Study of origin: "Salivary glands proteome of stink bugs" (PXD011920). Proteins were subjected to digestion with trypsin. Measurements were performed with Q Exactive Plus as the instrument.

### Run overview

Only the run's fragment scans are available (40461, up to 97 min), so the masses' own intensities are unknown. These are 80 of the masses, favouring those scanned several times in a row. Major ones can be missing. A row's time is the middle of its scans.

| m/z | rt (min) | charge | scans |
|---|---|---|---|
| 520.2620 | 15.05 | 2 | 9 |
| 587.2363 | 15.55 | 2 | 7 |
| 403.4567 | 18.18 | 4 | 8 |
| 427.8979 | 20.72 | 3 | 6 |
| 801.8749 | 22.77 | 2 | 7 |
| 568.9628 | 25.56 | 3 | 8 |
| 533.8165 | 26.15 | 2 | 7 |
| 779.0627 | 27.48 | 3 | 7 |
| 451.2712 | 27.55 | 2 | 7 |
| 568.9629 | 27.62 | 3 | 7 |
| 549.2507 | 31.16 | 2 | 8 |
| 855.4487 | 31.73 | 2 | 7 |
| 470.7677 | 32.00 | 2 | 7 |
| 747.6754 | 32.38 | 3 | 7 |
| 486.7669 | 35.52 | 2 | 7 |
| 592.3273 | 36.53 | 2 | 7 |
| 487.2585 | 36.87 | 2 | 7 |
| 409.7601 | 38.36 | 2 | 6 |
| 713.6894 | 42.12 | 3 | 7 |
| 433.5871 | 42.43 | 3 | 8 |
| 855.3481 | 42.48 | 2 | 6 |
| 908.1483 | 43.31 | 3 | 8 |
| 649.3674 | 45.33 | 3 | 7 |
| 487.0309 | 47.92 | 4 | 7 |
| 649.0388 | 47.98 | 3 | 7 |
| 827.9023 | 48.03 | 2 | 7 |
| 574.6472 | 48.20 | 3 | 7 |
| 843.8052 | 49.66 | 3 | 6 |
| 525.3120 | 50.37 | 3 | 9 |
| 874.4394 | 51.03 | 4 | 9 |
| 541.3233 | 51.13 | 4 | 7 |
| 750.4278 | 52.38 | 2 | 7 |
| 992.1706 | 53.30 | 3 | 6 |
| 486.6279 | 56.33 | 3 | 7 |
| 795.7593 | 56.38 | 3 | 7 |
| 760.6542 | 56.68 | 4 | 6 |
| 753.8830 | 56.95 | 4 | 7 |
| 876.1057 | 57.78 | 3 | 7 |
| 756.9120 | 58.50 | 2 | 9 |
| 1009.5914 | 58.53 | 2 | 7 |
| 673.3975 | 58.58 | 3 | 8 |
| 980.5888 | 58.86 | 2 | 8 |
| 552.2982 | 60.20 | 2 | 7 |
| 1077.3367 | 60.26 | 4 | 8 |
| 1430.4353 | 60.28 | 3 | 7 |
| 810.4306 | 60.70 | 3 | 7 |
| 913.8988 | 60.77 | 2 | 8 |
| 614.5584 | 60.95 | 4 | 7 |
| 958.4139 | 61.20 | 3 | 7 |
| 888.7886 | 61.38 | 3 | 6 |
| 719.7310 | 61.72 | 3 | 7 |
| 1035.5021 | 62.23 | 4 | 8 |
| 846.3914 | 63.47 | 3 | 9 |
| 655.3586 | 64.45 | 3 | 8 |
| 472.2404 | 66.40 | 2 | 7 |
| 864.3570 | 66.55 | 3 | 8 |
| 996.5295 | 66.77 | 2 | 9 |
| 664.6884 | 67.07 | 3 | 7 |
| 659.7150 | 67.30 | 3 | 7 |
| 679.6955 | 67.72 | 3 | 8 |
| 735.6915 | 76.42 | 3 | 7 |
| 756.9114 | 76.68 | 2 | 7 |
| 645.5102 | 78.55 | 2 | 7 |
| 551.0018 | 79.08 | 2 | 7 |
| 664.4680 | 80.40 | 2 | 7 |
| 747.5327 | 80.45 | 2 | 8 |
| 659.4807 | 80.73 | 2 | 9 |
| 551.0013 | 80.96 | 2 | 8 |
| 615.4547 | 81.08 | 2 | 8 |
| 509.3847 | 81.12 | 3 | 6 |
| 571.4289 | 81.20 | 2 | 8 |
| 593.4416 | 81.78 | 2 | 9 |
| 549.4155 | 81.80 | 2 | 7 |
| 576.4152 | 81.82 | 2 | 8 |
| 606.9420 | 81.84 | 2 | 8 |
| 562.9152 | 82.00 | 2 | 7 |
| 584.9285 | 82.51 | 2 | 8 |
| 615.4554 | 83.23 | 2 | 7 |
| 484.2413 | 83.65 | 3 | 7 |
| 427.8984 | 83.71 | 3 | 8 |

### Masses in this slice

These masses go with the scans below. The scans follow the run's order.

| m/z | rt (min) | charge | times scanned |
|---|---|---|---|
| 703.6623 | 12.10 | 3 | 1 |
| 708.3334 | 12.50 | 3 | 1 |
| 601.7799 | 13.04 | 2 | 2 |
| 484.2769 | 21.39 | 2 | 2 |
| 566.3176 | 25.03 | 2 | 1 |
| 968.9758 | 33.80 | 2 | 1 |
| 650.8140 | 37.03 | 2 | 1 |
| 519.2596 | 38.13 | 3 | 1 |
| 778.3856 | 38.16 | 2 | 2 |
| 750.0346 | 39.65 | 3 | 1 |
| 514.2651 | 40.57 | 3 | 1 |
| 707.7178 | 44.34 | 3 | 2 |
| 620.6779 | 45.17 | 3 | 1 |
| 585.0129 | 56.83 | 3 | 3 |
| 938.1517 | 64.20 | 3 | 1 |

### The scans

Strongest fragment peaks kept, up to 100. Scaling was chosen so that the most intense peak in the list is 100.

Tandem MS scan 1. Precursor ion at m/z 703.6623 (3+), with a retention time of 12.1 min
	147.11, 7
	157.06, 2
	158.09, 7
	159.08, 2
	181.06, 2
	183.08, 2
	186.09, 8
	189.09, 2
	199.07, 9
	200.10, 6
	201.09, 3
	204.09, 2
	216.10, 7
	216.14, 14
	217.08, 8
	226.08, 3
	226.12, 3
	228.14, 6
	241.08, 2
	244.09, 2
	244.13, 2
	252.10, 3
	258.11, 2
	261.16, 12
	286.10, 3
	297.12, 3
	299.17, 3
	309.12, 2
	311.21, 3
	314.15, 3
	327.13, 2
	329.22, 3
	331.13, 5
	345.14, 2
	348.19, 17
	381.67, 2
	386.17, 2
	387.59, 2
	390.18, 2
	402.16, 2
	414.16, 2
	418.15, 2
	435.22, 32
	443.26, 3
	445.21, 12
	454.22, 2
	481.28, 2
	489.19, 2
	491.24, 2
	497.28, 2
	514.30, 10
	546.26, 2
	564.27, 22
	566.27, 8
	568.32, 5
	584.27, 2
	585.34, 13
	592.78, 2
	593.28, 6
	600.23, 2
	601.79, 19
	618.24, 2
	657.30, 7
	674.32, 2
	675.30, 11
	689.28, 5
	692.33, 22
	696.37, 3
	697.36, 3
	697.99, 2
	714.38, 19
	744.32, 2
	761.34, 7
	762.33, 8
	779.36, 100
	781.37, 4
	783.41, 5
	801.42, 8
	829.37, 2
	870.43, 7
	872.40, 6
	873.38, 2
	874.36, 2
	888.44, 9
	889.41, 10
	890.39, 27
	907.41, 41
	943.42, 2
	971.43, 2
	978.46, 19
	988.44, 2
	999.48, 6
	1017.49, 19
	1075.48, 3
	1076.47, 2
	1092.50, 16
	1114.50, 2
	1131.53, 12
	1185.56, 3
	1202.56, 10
Fragment annotation: 147.11: y1 +K, 261.16: y2 +N, 348.19: y3 +S, 435.22: y4 +S, 564.27: y5 +E, 692.33: y6 +Q, 779.36: y7 +S, 390.18: y7++, 907.41: y8 +Q, 978.46: y9 +A, 1092.50: y10 +N, 216.14: b2 +SK, 329.22: b3 +L, 443.26: b4 +N, 514.30: b5 +A, 585.34: b6 +A, 714.38: b7 +E, 801.42: b8 +S, 888.44: b9 +S, 1017.49: b10 +E, 1131.53: b11 +N, 566.27: b11++, 1202.56: b12 +A, 601.79: b12++, 244.13: y2-NH3, 546.26: y5-H2O, 674.32: y6-H2O, 675.30: y6-NH3, 761.34: y7-H2O, 762.33: y7-NH3, 381.67: y7-NH3++, 889.41: y8-H2O, 890.39: y8-NH3, 445.21: y8-H2O++, 1075.48: y10-NH3, 311.21: b3-H2O, 497.28: b5-NH3, 696.37: b7-H2O, 697.36: b7-NH3, 783.41: b8-H2O, 870.43: b9-H2O, 999.48: b10-H2O, 1114.50: b11-NH3, 1185.56: b12-NH3, 592.78: b12-H2O++, 593.28: b12-NH3++, 657.30: b13-NH3++, 829.37: b16-NH3++, 872.40: b17-H2O++, 697.99: p-NH3+++, 158.09: int. NA-CO, 183.08: int. AE-H2O, 186.09: int. NA, 189.09: int. ES-CO, 199.07: int. ES-H2O, 200.10: int. AQ, 201.09: int. AE, 216.10: int. QS, 217.08: int. ES, 226.08: int. EN-H2O, 228.14: int. LN, 244.09: int. EN, 258.11: int. QE, 299.17: int. LNA, 314.15: int. NAQ, 327.13: int. SQE-H2O, 331.13: int. SEN, 345.14: int. SQE, 386.17: int. NAAE, 402.16: int. SENA
Leading candidate: SKLNAAESSENAQSQESSNK
Assignment confidence: 99%

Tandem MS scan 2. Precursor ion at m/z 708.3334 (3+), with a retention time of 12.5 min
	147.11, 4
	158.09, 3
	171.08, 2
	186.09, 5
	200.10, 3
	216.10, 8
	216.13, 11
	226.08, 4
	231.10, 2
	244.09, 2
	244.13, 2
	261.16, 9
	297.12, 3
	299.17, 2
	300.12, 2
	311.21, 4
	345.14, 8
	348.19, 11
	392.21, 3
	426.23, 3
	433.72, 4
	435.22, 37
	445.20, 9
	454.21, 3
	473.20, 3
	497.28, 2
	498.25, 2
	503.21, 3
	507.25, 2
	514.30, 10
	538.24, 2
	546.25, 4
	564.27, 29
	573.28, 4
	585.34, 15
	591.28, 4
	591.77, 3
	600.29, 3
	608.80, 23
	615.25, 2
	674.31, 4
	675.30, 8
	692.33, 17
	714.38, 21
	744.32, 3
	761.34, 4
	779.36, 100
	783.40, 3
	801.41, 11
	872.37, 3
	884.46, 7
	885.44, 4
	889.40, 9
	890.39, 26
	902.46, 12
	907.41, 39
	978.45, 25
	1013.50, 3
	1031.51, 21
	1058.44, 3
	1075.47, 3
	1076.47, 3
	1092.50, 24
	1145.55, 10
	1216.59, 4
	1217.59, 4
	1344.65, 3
Fragment annotation: 147.11: y1 +K, 261.16: y2 +N, 348.19: y3 +S, 435.22: y4 +S, 564.27: y5 +E, 692.33: y6 +Q, 779.36: y7 +S, 907.41: y8 +Q, 454.21: y8++, 978.45: y9 +A, 1092.50: y10 +N, 216.13: b2 +SK, 514.30: b5 +LNA, 585.34: b6 +A, 714.38: b7 +E, 801.41: b8 +S, 1031.51: b10 +SE(me), 1145.55: b11 +N, 573.28: b11++, 1216.59: b12 +A, 608.80: b12++, 1344.65: b13 +Q, 244.13: y2-NH3, 546.25: y5-H2O, 674.31: y6-H2O, 675.30: y6-NH3, 761.34: y7-H2O, 889.40: y8-H2O, 890.39: y8-NH3, 445.20: y8-H2O++, 1075.47: y10-NH3, 538.24: y10-NH3++, 311.21: b3-H2O, 426.23: b4-NH3, 497.28: b5-NH3, 783.40: b8-H2O, 392.21: b8-H2O++, 1013.50: b10-H2O, 507.25: b10-H2O++, 600.29: b12-NH3++, 158.09: int. NA-CO, 186.09: int. NA, 200.10: int. AQ, 216.10: int. QS, 231.10: int. SE(me), 299.17: int. LNA, 345.14: int. SE(me)N, 473.20: int. QSQE, 1076.47: y10-NH3 13C, 1217.59: b12 13C
Leading candidate: SKLNAAESSE(me)NAQSQESSNK
Assignment confidence: 40%

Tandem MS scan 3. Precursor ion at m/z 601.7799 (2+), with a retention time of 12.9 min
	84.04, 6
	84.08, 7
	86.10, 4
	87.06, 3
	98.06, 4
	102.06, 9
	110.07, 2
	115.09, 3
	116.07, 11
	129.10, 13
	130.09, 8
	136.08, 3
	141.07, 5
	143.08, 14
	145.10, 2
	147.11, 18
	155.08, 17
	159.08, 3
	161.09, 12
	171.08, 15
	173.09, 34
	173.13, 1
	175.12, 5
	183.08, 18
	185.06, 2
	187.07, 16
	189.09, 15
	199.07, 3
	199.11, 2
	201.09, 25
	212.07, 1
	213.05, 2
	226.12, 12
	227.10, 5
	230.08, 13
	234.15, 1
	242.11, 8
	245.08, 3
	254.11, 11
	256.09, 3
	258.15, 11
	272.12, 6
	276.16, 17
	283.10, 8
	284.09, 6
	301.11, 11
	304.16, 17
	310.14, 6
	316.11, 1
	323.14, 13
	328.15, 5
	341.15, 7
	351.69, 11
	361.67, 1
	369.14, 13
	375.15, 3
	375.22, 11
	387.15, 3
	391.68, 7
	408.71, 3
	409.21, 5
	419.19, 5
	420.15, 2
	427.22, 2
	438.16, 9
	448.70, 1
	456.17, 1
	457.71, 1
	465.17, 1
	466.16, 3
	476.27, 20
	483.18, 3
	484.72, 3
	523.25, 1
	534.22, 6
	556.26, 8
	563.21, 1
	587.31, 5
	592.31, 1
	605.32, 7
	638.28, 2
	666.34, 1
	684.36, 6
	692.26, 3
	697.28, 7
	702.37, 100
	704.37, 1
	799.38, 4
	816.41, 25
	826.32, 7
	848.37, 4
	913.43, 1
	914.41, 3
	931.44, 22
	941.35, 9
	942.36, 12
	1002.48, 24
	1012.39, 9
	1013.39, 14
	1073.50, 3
Fragment annotation: 147.11: y1 +K, 276.16: y2 +E, 375.22: y3 +V, 476.27: y4 +T, 605.32: y5 +E, 702.37: y6 +P, 351.69: y6++, 816.41: y7 +N, 408.71: y7++, 931.44: y8 +D, 1002.48: y9 +A, 1073.50: y10 +A, 201.09: b2 +EA, 272.12: b3 +A, 387.15: b4 +D, 129.10: y1-H2O, 130.09: y1-NH3, 258.15: y2-H2O, 587.31: y5-H2O, 684.36: y6-H2O, 799.38: y7-NH3, 913.43: y8-H2O, 914.41: y8-NH3, 457.71: y8-NH3++, 183.08: b2-H2O, 254.11: b3-H2O, 369.14: b4-H2O, 483.18: b5-H2O, 102.06: a1, 173.09: a2, 115.09: int. AA-CO, 143.08: int. AA, 159.08: int. AD-CO, 187.07: int. AD, 199.11: int. PE-CO, 227.10: int. PE, 230.08: int. DN, 301.11: int. ADN, 310.14: int. PET-H2O, 323.14: int. NPE-H2O, 328.15: int. PET, 341.15: int. NPE, 427.22: int. PETV, 456.17: int. DNPE, 556.26: int. PETVE, 84.04: imm E-H2O, 84.08: imm K-NH3, 87.06: imm N
Leading candidate: EAADNPETVEK
Assignment confidence: 99%

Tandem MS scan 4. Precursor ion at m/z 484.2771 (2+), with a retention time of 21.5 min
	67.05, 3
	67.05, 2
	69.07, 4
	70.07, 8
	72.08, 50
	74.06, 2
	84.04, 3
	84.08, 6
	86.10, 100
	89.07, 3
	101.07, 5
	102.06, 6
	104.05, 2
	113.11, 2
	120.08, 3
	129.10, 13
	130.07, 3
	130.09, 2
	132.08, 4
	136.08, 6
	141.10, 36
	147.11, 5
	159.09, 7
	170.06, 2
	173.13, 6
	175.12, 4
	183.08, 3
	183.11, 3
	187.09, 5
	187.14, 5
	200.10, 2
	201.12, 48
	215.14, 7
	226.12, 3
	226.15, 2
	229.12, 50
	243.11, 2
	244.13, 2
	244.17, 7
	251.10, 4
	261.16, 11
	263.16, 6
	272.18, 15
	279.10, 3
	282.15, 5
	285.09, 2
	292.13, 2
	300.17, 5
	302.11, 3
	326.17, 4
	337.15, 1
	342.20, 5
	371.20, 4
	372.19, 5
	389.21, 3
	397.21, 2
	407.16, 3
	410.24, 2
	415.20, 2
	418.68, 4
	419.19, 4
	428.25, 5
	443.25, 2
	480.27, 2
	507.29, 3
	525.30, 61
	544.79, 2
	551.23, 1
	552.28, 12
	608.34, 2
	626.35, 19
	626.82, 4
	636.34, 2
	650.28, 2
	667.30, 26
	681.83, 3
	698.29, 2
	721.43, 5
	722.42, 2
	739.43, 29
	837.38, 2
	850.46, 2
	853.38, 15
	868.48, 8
Fragment annotation: 147.11: y1 +K, 244.17: y2 +P, 428.25: y4 +PS, 525.30: y5 +P, 263.16: y5++, 626.35: y6 +T, 739.43: y7 +L, 868.48: y8 +E, 229.12: b2 +VE, 342.20: b3 +L, 443.25: b4 +T, 129.10: y1-H2O, 130.09: y1-NH3, 226.15: y2-H2O, 410.24: y4-H2O, 507.29: y5-H2O, 608.34: y6-H2O, 721.43: y7-H2O, 850.46: y8-H2O, 201.12: a2, 187.14: int. LT-CO, 215.14: int. LT, 282.15: int. PPS, 70.07: imm P, 72.08: imm V, 74.06: imm T, 84.04: imm E-H2O, 84.08: imm K-NH3, 86.10: imm L/I, 102.06: imm E
Leading candidate: VELTPPSPK
Assignment confidence: 99%

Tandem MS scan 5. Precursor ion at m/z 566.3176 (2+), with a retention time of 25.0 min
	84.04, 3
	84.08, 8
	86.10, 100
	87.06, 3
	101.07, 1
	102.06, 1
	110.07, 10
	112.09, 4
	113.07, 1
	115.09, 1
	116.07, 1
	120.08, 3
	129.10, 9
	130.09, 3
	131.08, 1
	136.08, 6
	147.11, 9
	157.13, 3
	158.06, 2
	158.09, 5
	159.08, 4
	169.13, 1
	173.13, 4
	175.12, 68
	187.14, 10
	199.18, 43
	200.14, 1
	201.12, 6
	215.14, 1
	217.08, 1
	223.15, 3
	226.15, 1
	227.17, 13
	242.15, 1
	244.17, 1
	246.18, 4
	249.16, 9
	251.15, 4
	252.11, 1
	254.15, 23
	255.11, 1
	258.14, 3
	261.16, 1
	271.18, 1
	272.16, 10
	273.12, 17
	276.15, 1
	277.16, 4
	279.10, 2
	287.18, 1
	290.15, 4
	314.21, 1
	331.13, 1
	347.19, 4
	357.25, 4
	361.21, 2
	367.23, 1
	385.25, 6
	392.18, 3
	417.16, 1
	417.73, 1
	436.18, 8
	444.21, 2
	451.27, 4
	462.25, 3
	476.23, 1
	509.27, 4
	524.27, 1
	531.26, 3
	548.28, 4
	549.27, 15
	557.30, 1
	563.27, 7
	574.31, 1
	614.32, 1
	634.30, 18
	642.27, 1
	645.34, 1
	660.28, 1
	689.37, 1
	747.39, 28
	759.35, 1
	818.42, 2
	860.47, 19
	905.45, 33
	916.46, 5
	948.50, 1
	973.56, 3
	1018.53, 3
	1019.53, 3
Fragment annotation: 147.11: y1 +K, 276.15: y2 +E, 347.19: y3 +A, 476.23: y4 +E, 563.27: y5 +S, 634.30: y6 +A, 747.39: y7 +L, 860.47: y8 +I, 973.56: y9 +I, 159.08: b2 +AS, 272.16: b3 +I, 385.25: b4 +I, 129.10: y1-H2O, 130.09: y1-NH3, 258.14: y2-H2O, 254.15: b3-H2O, 367.23: b4-H2O, 131.08: a2, 244.17: a3, 357.25: a4, 314.21: int. SII, 417.16: int. SEAE, 84.04: imm E-H2O, 84.08: imm K-NH3, 86.10: imm L/I, 102.06: imm E
Leading candidate: ASIILASEAEK
Assignment confidence: 99%

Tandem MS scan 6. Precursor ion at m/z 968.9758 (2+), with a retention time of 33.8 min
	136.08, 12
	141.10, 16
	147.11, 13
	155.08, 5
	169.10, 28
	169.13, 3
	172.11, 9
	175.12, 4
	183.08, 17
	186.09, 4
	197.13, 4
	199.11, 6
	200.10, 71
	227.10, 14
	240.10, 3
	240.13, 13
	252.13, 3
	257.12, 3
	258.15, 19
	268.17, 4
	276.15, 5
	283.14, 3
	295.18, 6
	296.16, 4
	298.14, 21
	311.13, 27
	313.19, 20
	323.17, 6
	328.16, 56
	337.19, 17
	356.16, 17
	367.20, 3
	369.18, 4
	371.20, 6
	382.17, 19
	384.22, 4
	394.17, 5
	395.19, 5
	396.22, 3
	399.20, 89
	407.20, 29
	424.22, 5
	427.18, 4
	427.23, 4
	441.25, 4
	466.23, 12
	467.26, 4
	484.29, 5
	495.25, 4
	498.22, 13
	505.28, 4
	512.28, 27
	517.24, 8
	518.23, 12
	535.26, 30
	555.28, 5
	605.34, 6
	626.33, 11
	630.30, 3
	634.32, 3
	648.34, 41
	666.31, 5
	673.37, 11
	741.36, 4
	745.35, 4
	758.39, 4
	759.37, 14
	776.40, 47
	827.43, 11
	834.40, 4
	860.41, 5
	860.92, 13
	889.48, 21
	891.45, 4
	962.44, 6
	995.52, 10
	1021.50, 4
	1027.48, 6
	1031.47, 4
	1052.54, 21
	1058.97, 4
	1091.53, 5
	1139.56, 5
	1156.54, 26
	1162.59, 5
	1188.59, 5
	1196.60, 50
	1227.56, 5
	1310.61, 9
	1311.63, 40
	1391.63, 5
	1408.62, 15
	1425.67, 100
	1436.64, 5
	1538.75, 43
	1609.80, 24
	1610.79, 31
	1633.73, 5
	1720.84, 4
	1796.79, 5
Fragment annotation: 147.11: y1 +K, 276.15: y2 +E, 407.20: y3 +M, 535.26: y4 +Q, 648.34: y5 +L, 776.40: y6 +Q, 889.48: y7 +I, 1052.54: y8 +Y, 1196.60: y10 +GS, 1311.63: y11 +D, 1425.67: y12 +N, 1538.75: y13 +I, 1609.80: y14 +A, 200.10: b2 +AQ, 328.16: b3 +Q, 399.20: b4 +A, 512.28: b5 +I, 626.33: b6 +N, 741.36: b7 +D, 258.15: y2-H2O, 517.24: y4-H2O, 518.23: y4-NH3, 758.39: y6-H2O, 759.37: y6-NH3, 860.41: y15-H2O++, 860.92: y15-NH3++, 183.08: b2-NH3, 311.13: b3-NH3, 382.17: b4-NH3, 495.25: b5-NH3, 172.11: a2, 371.20: a4, 484.29: a5, 257.12: int. QQ, 313.19: int. QAI, 427.23: int. QAIN, 441.25: int. QQAI, 136.08: imm Y
Leading candidate: AQQAINDGSYIQLQMEK
Assignment confidence: 99%

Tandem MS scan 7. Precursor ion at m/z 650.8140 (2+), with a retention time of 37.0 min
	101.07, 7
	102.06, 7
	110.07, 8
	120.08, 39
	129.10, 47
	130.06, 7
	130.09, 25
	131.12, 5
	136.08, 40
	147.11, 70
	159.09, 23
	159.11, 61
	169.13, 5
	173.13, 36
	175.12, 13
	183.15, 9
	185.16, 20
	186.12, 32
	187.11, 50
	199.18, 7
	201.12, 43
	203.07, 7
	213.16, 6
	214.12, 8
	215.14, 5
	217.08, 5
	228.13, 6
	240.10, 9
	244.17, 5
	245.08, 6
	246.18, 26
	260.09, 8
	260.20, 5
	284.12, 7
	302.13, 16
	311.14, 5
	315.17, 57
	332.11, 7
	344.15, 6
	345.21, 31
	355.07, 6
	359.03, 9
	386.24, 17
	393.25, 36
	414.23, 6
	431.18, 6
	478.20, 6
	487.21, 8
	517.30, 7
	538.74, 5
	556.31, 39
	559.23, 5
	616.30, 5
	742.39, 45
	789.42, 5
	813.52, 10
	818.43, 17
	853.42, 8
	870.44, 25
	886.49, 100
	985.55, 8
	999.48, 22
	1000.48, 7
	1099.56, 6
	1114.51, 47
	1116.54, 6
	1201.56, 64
Fragment annotation: 147.11: y1 +K, 246.18: y2 +V, 393.25: y3 +F, 556.31: y4 +Y, 742.39: y5 +W, 870.44: y6 +Q, 999.48: y7 +E, 1114.51: y8 +D, 1201.56: y9 +S, 187.11: b2 +VS, 302.13: b3 +D, 431.18: b4 +E, 559.23: b5 +Q, 129.10: y1-H2O, 130.09: y1-NH3, 853.42: y6-NH3, 284.12: b3-H2O, 159.11: a2, 203.07: int. SD, 217.08: int. DE-CO, 245.08: int. DE, 311.14: int. YF, 332.11: int. SDE, 478.20: int. QWY, 101.07: imm Q, 102.06: imm E, 120.08: imm F, 136.08: imm Y, 159.09: imm W
Leading candidate: VSDEQWYFVK
Assignment confidence: 99%

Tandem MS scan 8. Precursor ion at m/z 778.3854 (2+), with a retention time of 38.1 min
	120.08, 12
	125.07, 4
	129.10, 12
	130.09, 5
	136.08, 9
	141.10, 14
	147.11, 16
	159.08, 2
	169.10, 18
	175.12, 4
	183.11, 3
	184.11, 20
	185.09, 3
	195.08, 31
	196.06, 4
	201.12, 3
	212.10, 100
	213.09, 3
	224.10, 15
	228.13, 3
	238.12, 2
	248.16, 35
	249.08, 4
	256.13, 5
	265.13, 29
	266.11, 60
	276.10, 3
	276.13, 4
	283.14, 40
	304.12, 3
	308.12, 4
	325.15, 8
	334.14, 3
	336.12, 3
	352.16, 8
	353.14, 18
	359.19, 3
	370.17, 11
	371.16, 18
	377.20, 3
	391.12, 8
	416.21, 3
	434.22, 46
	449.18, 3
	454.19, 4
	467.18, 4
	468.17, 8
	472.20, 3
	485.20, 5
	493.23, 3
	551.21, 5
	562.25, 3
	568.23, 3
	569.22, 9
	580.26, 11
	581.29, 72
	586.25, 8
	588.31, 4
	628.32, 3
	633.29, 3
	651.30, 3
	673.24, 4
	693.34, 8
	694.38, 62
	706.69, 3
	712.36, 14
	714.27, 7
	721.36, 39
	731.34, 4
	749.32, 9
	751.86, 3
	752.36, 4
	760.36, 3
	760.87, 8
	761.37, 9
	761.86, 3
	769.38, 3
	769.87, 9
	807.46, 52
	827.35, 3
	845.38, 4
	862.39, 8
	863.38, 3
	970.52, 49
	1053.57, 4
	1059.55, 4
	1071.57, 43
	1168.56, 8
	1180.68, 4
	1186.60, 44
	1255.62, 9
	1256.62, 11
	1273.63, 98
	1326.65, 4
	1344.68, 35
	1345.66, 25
Fragment annotation: 147.11: y1 +K, 248.16: y2 +T, 377.20: y3 +E, 434.22: y4 +G, 581.29: y5 +F, 694.38: y6 +I, 807.46: y7 +I, 970.52: y8 +Y, 1071.57: y9 +T, 1186.60: y10 +D, 1273.63: y11 +S, 1344.68: y12 +A, 721.36: y13++ +P, 212.10: b2 +NP, 283.14: b3 +A, 370.17: b4 +S, 485.20: b5 +D, 586.25: b6 +T, 862.39: b8 +YI, 129.10: y1-H2O, 130.09: y1-NH3, 359.19: y3-H2O, 416.21: y4-H2O, 1255.62: y11-H2O, 628.32: y11-H2O++, 1326.65: y12-H2O, 712.36: y13-H2O++, 195.08: b2-NH3, 265.13: b3-H2O, 266.11: b3-NH3, 352.16: b4-H2O, 353.14: b4-NH3, 468.17: b5-NH3, 568.23: b6-H2O, 569.22: b6-NH3, 184.11: a2, 769.38: p-H2O++, 769.87: p-NH3++, 141.10: int. PA-CO, 159.08: int. AS, 169.10: int. PA, 238.12: int. PAS-H2O, 256.13: int. PAS, 304.12: int. SDT, 334.14: int. FGE, 371.16: int. PASD, 467.18: int. SDTY, 472.20: int. PASDT, 493.23: int. DTYI, 120.08: imm F, 136.08: imm Y, 1256.62: y11-H2O 13C
Leading candidate: NPASDTYIIFGETK
Assignment confidence: 99%

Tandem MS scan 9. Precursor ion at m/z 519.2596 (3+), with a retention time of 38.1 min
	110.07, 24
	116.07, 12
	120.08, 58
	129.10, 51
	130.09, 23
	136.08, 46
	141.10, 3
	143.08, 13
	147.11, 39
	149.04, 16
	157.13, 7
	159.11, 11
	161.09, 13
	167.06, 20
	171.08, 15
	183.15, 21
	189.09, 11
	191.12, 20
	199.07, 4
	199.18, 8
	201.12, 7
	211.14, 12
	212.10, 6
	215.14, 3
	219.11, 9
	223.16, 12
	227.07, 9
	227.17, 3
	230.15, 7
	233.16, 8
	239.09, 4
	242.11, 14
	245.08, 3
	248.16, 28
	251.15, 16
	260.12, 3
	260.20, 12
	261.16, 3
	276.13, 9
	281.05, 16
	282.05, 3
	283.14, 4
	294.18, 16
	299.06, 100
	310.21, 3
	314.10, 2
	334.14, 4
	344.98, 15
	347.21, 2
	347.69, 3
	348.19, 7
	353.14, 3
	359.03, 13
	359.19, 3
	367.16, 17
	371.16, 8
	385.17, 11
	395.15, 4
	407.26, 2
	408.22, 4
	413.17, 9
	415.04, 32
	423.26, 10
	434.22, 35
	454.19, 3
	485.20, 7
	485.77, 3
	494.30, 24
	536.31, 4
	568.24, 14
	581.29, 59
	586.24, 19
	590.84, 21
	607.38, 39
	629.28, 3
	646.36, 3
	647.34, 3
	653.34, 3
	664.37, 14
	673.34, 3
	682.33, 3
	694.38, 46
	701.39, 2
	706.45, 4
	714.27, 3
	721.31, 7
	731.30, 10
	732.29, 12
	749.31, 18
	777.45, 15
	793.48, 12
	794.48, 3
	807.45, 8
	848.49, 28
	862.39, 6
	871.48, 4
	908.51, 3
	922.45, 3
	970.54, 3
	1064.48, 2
Same neutral mass as scan 8, in a different charge state and at about the same time. Recurring here: scan 8's b5, b6, b8, y1, y2, y4, y5 and y6.
Fragment annotation: 147.11: y1 +K, 248.16: y2 +T, 434.22: y4 +GE, 581.29: y5 +F, 694.38: y6 +I, 347.69: y6++, 212.10: b2 +NP, 283.14: b3 +A, 485.20: b5 +SD, 586.24: b6 +T, 749.31: b7 +Y, 862.39: b8 +I, 129.10: y1-H2O, 130.09: y1-NH3, 230.15: y2-H2O, 116.07: y2-NH3++, 359.19: y3-H2O, 353.14: b4-NH3, 568.24: b6-H2O, 731.30: b7-H2O, 732.29: b7-NH3, 721.31: a7, 334.14: int. FGE, 371.16: int. PASD, 120.08: imm F, 136.08: imm Y
Leading candidate: NPASDTYIIFGETK
Assignment confidence: 99%

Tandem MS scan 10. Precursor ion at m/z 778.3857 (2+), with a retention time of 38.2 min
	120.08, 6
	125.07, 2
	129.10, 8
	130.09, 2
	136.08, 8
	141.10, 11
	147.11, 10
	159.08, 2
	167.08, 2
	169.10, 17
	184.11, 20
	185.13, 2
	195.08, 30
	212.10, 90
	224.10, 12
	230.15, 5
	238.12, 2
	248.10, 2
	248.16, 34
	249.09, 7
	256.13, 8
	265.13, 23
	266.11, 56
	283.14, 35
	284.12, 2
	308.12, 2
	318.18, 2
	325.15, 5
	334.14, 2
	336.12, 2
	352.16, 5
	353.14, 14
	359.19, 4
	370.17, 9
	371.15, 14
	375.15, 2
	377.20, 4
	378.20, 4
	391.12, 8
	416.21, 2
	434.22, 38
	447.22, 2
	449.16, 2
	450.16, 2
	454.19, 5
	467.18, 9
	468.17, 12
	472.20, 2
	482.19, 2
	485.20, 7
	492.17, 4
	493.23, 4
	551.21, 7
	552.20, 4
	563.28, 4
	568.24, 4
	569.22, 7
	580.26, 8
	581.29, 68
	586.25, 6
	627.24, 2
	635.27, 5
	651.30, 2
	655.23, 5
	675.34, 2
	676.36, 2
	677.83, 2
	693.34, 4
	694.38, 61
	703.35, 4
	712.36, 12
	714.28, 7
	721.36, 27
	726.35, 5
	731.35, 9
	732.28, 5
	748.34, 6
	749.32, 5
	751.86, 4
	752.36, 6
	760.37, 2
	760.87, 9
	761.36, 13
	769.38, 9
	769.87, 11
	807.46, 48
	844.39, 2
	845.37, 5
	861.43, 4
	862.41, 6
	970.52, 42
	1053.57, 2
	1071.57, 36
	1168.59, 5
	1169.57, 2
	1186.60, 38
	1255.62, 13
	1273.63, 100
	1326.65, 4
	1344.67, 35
The same neutral mass as scan 9, in a different charge state and at about the same time. Shared peaks include that scan's b3, b5, b6, y1, y2, y4, y5 and y6.
Fragment annotation: 147.11: y1 +K, 248.16: y2 +T, 377.20: y3 +E, 434.22: y4 +G, 581.29: y5 +F, 694.38: y6 +I, 807.46: y7 +I, 970.52: y8 +Y, 1071.57: y9 +T, 1186.60: y10 +D, 1273.63: y11 +S, 1344.67: y12 +A, 721.36: y13++ +P, 212.10: b2 +NP, 283.14: b3 +A, 370.17: b4 +S, 485.20: b5 +D, 586.25: b6 +T, 129.10: y1-H2O, 130.09: y1-NH3, 230.15: y2-H2O, 359.19: y3-H2O, 416.21: y4-H2O, 563.28: y5-H2O, 676.36: y6-H2O, 1053.57: y9-H2O, 1168.59: y10-H2O, 1169.57: y10-NH3, 1255.62: y11-H2O, 1326.65: y12-H2O, 712.36: y13-H2O++, 195.08: b2-NH3, 265.13: b3-H2O, 266.11: b3-NH3, 352.16: b4-H2O, 353.14: b4-NH3, 468.17: b5-NH3, 568.24: b6-H2O, 569.22: b6-NH3, 732.28: b7-NH3, 844.39: b8-H2O, 845.37: b8-NH3, 184.11: a2, 769.38: p-H2O++, 769.87: p-NH3++, 141.10: int. PA-CO, 159.08: int. AS, 169.10: int. PA, 238.12: int. PAS-H2O, 256.13: int. PAS, 318.18: int. IFG, 334.14: int. FGE, 371.15: int. PASD, 375.15: int. ASDT, 378.20: int. TYI, 447.22: int. IFGE, 472.20: int. PASDT, 493.23: int. DTYI, 635.27: int. PASDTY, 120.08: imm F, 136.08: imm Y
Leading candidate: NPASDTYIIFGETK
Assignment confidence: 99%

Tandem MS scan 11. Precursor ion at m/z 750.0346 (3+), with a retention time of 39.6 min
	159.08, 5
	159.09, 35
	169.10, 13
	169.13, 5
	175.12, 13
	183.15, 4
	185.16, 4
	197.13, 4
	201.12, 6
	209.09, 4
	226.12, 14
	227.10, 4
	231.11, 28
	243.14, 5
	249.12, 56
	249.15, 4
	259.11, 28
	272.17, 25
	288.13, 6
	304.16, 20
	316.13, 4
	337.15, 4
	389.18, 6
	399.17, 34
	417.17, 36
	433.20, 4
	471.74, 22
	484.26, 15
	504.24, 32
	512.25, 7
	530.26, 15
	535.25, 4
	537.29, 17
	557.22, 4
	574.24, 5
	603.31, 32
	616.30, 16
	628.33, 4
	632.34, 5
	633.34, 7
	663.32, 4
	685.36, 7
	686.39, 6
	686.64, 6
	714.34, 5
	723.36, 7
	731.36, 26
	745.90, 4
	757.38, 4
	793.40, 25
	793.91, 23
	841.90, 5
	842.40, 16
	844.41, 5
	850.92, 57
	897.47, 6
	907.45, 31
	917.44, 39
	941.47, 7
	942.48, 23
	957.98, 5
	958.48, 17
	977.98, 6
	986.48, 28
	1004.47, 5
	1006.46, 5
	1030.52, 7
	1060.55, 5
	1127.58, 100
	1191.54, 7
Fragment annotation: 175.12: y1 +R, 304.16: y2 +E, 433.20: y3 +E, 504.24: y4 +A, 603.31: y5 +V, 731.36: y6 +Q, 917.44: y7 +W, 1030.52: y8 +I, 1127.58: y9 +P, 628.33: y10++ +K, 685.36: y11++ +N, 793.40: y13++ +SE, 850.92: y14++ +D, 907.45: y15++ +I, 957.98: y16++ +T, 986.48: y17++ +G, 714.34: y6-NH3, 841.90: y14-H2O++, 842.40: y14-NH3++, 977.98: y17-NH3++, 259.11: b2-H2O, 316.13: b3-H2O, 417.17: b4-H2O, 530.26: b5-H2O, 249.12: a2, 159.08: int. GT, 243.14: int. NK, 159.09: imm W
Leading candidate: EFGTIDSENKPIWQVAEER
Assignment confidence: 99%

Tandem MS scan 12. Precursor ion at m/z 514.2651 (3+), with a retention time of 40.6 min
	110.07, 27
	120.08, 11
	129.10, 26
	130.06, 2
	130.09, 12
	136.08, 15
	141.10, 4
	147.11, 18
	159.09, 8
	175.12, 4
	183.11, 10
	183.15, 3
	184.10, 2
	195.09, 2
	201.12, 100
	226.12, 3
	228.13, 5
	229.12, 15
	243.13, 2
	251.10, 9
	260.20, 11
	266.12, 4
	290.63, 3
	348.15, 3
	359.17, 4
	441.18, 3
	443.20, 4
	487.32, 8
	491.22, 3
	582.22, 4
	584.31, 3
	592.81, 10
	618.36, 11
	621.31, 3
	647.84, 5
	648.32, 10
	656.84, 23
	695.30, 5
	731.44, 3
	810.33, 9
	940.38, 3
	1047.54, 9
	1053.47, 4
Fragment annotation: 147.11: y1 +K, 260.20: y2 +I, 487.32: y4 +NL, 618.36: y5 +M, 731.44: y6 +L, 1047.54: y9 +SND, 592.81: y10++ +H, 621.31: y11++ +G, 656.84: y12++ +A, 229.12: b2 +DL, 695.30: b7, 810.33: b8 +D, 129.10: y1-H2O, 130.09: y1-NH3, 647.84: y12-H2O++, 648.32: y12-NH3++, 201.12: a2, 195.09: int. GH, 228.13: int. NL, 266.12: int. AGH, 359.17: int. LMN, 110.07: imm H
Leading candidate: DLAGHSNDLMNLIK
Assignment confidence: 99%

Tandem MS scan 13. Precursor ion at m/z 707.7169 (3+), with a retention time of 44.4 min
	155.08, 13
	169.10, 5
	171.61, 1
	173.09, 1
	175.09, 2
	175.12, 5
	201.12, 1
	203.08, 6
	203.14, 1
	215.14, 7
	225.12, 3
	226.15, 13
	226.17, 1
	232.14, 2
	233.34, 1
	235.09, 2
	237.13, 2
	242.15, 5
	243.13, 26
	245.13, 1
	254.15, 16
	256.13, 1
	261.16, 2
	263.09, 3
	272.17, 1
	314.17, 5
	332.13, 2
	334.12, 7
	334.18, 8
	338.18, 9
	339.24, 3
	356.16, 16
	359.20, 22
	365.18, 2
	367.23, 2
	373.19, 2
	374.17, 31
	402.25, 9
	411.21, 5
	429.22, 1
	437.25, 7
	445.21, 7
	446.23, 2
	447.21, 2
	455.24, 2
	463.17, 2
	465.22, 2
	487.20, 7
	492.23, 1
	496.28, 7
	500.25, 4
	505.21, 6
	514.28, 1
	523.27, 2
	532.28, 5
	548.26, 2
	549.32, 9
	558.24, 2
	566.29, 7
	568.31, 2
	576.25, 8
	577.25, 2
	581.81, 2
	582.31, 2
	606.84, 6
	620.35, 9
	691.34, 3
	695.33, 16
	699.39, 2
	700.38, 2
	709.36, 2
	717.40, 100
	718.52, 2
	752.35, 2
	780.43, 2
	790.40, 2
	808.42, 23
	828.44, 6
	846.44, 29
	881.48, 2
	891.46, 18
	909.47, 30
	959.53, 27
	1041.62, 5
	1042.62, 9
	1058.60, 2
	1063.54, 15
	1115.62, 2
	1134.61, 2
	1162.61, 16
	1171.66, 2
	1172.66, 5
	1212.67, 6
Fragment annotation: 175.12: y1 +R, 232.14: y2 +G, 402.25: y4 +GI, 549.32: y5 +F, 620.35: y6 +A, 717.40: y7 +P, 359.20: y7++, 846.44: y8 +E, 1115.62: y11 +AVV, 1212.67: y12 +P, 606.84: y12++, 201.12: b2 +TV, 338.18: b3 +H, 437.25: b4 +V, 566.29: b5 +E, 695.33: b6 +E, 808.42: b7 +I, 909.47: b8 +T, 455.24: b8++, 700.38: y7-NH3, 828.44: y8-H2O, 514.28: y10-NH3++, 790.40: b7-H2O, 891.46: b8-H2O, 780.43: a7, 169.10: int. PA, 215.14: int. IT, 225.12: int. EI-H2O, 237.13: int. VH, 243.13: int. EI, 367.23: int. PAVV, 373.19: int. PAFG, 445.21: int. EPAF, 496.28: int. PAVVE
Leading candidate: TVHVEEITPAVVEPAFGIGR
Assignment confidence: 99%

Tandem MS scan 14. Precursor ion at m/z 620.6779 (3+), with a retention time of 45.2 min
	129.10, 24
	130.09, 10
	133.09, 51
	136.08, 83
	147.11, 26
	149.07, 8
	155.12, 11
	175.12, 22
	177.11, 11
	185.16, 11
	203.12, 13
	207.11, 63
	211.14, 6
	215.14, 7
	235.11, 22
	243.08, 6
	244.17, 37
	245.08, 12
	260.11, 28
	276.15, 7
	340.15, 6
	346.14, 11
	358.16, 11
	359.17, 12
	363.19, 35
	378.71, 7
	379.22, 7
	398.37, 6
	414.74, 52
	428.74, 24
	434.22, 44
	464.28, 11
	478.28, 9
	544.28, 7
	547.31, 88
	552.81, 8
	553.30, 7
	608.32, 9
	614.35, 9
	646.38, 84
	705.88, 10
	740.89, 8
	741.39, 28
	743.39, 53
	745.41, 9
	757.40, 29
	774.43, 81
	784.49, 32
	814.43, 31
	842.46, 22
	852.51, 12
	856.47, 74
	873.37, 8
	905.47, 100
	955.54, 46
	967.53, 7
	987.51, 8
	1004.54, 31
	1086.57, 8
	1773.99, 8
Fragment annotation: 147.11: y1 +K, 276.15: y2 +E, 363.19: y3 +S, 434.22: y4 +A, 547.31: y5 +L, 646.38: y6 +V, 774.43: y7 +Q, 905.47: y8 +M, 1004.54: y9 +V, 129.10: b2++ +KK, 614.35: b5 +EID, 743.39: b6 +E, 856.47: b7 +I, 428.74: b7++, 955.54: b8 +V, 478.28: b8++, 1086.57: b9 +M, 130.09: y1-NH3, 757.40: y7-NH3, 378.71: y7-H2O++, 987.51: y9-NH3, 245.08: int. DE, 260.11: int. MQ, 340.15: int. EID-H2O, 358.16: int. EID, 359.17: int. VMQ
Leading candidate: KKEIDEIVMQVLASEK
Assignment confidence: 99%

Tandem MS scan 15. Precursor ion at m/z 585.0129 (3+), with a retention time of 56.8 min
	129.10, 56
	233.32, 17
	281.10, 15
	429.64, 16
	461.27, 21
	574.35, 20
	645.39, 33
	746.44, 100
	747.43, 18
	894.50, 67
Fragment annotation: 461.27: y4, 574.35: y5 +L, 645.39: y6 +A, 746.44: y7 +T, 894.50: b8, 129.10: y1-H2O
Leading candidate: KLPNLEQAITALSNLK
Assignment confidence: 90%

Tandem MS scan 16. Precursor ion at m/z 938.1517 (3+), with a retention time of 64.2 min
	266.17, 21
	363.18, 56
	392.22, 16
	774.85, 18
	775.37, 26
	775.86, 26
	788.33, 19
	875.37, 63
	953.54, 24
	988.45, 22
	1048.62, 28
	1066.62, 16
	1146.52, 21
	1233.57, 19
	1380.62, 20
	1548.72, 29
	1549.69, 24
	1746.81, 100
Fragment annotation: 363.18: y3 +GMR, 788.33: y6 +FYD, 875.37: y7 +S, 988.45: y8 +L, 1146.52: y10 +SA, 1233.57: y11 +S, 1380.62: y12 +F, 1548.72: y14 +PA, 774.85: y14++, 1746.81: y16 +PT, 953.54: b10, 1066.62: b11 +I, 1048.62: b11-H2O
Leading candidate: QTVAQAALLGIPTPAFSSALSFYDGMR
Assignment confidence: 90%

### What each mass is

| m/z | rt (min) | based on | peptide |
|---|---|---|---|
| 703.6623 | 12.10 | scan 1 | SKLNAAESSENAQSQESSNK |
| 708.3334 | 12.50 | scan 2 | SKLNAAESSE(me)NAQSQESSNK (only a guess) |
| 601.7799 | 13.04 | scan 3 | EAADNPETVEK |
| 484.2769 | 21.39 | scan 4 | VELTPPSPK |
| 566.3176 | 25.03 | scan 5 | ASIILASEAEK |
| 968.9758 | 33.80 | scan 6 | AQQAINDGSYIQLQMEK |
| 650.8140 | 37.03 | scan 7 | VSDEQWYFVK |
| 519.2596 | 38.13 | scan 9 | NPASDTYIIFGETK |
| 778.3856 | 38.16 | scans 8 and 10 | NPASDTYIIFGETK |
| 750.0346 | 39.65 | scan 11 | EFGTIDSENKPIWQVAEER |
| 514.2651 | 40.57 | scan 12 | DLAGHSNDLMNLIK |
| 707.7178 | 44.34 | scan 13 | TVHVEEITPAVVEPAFGIGR |
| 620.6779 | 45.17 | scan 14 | KKEIDEIVMQVLASEK |
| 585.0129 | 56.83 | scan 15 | KLPNLEQAITALSNLK |
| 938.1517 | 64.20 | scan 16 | QTVAQAALLGIPTPAFSSALSFYDGMR |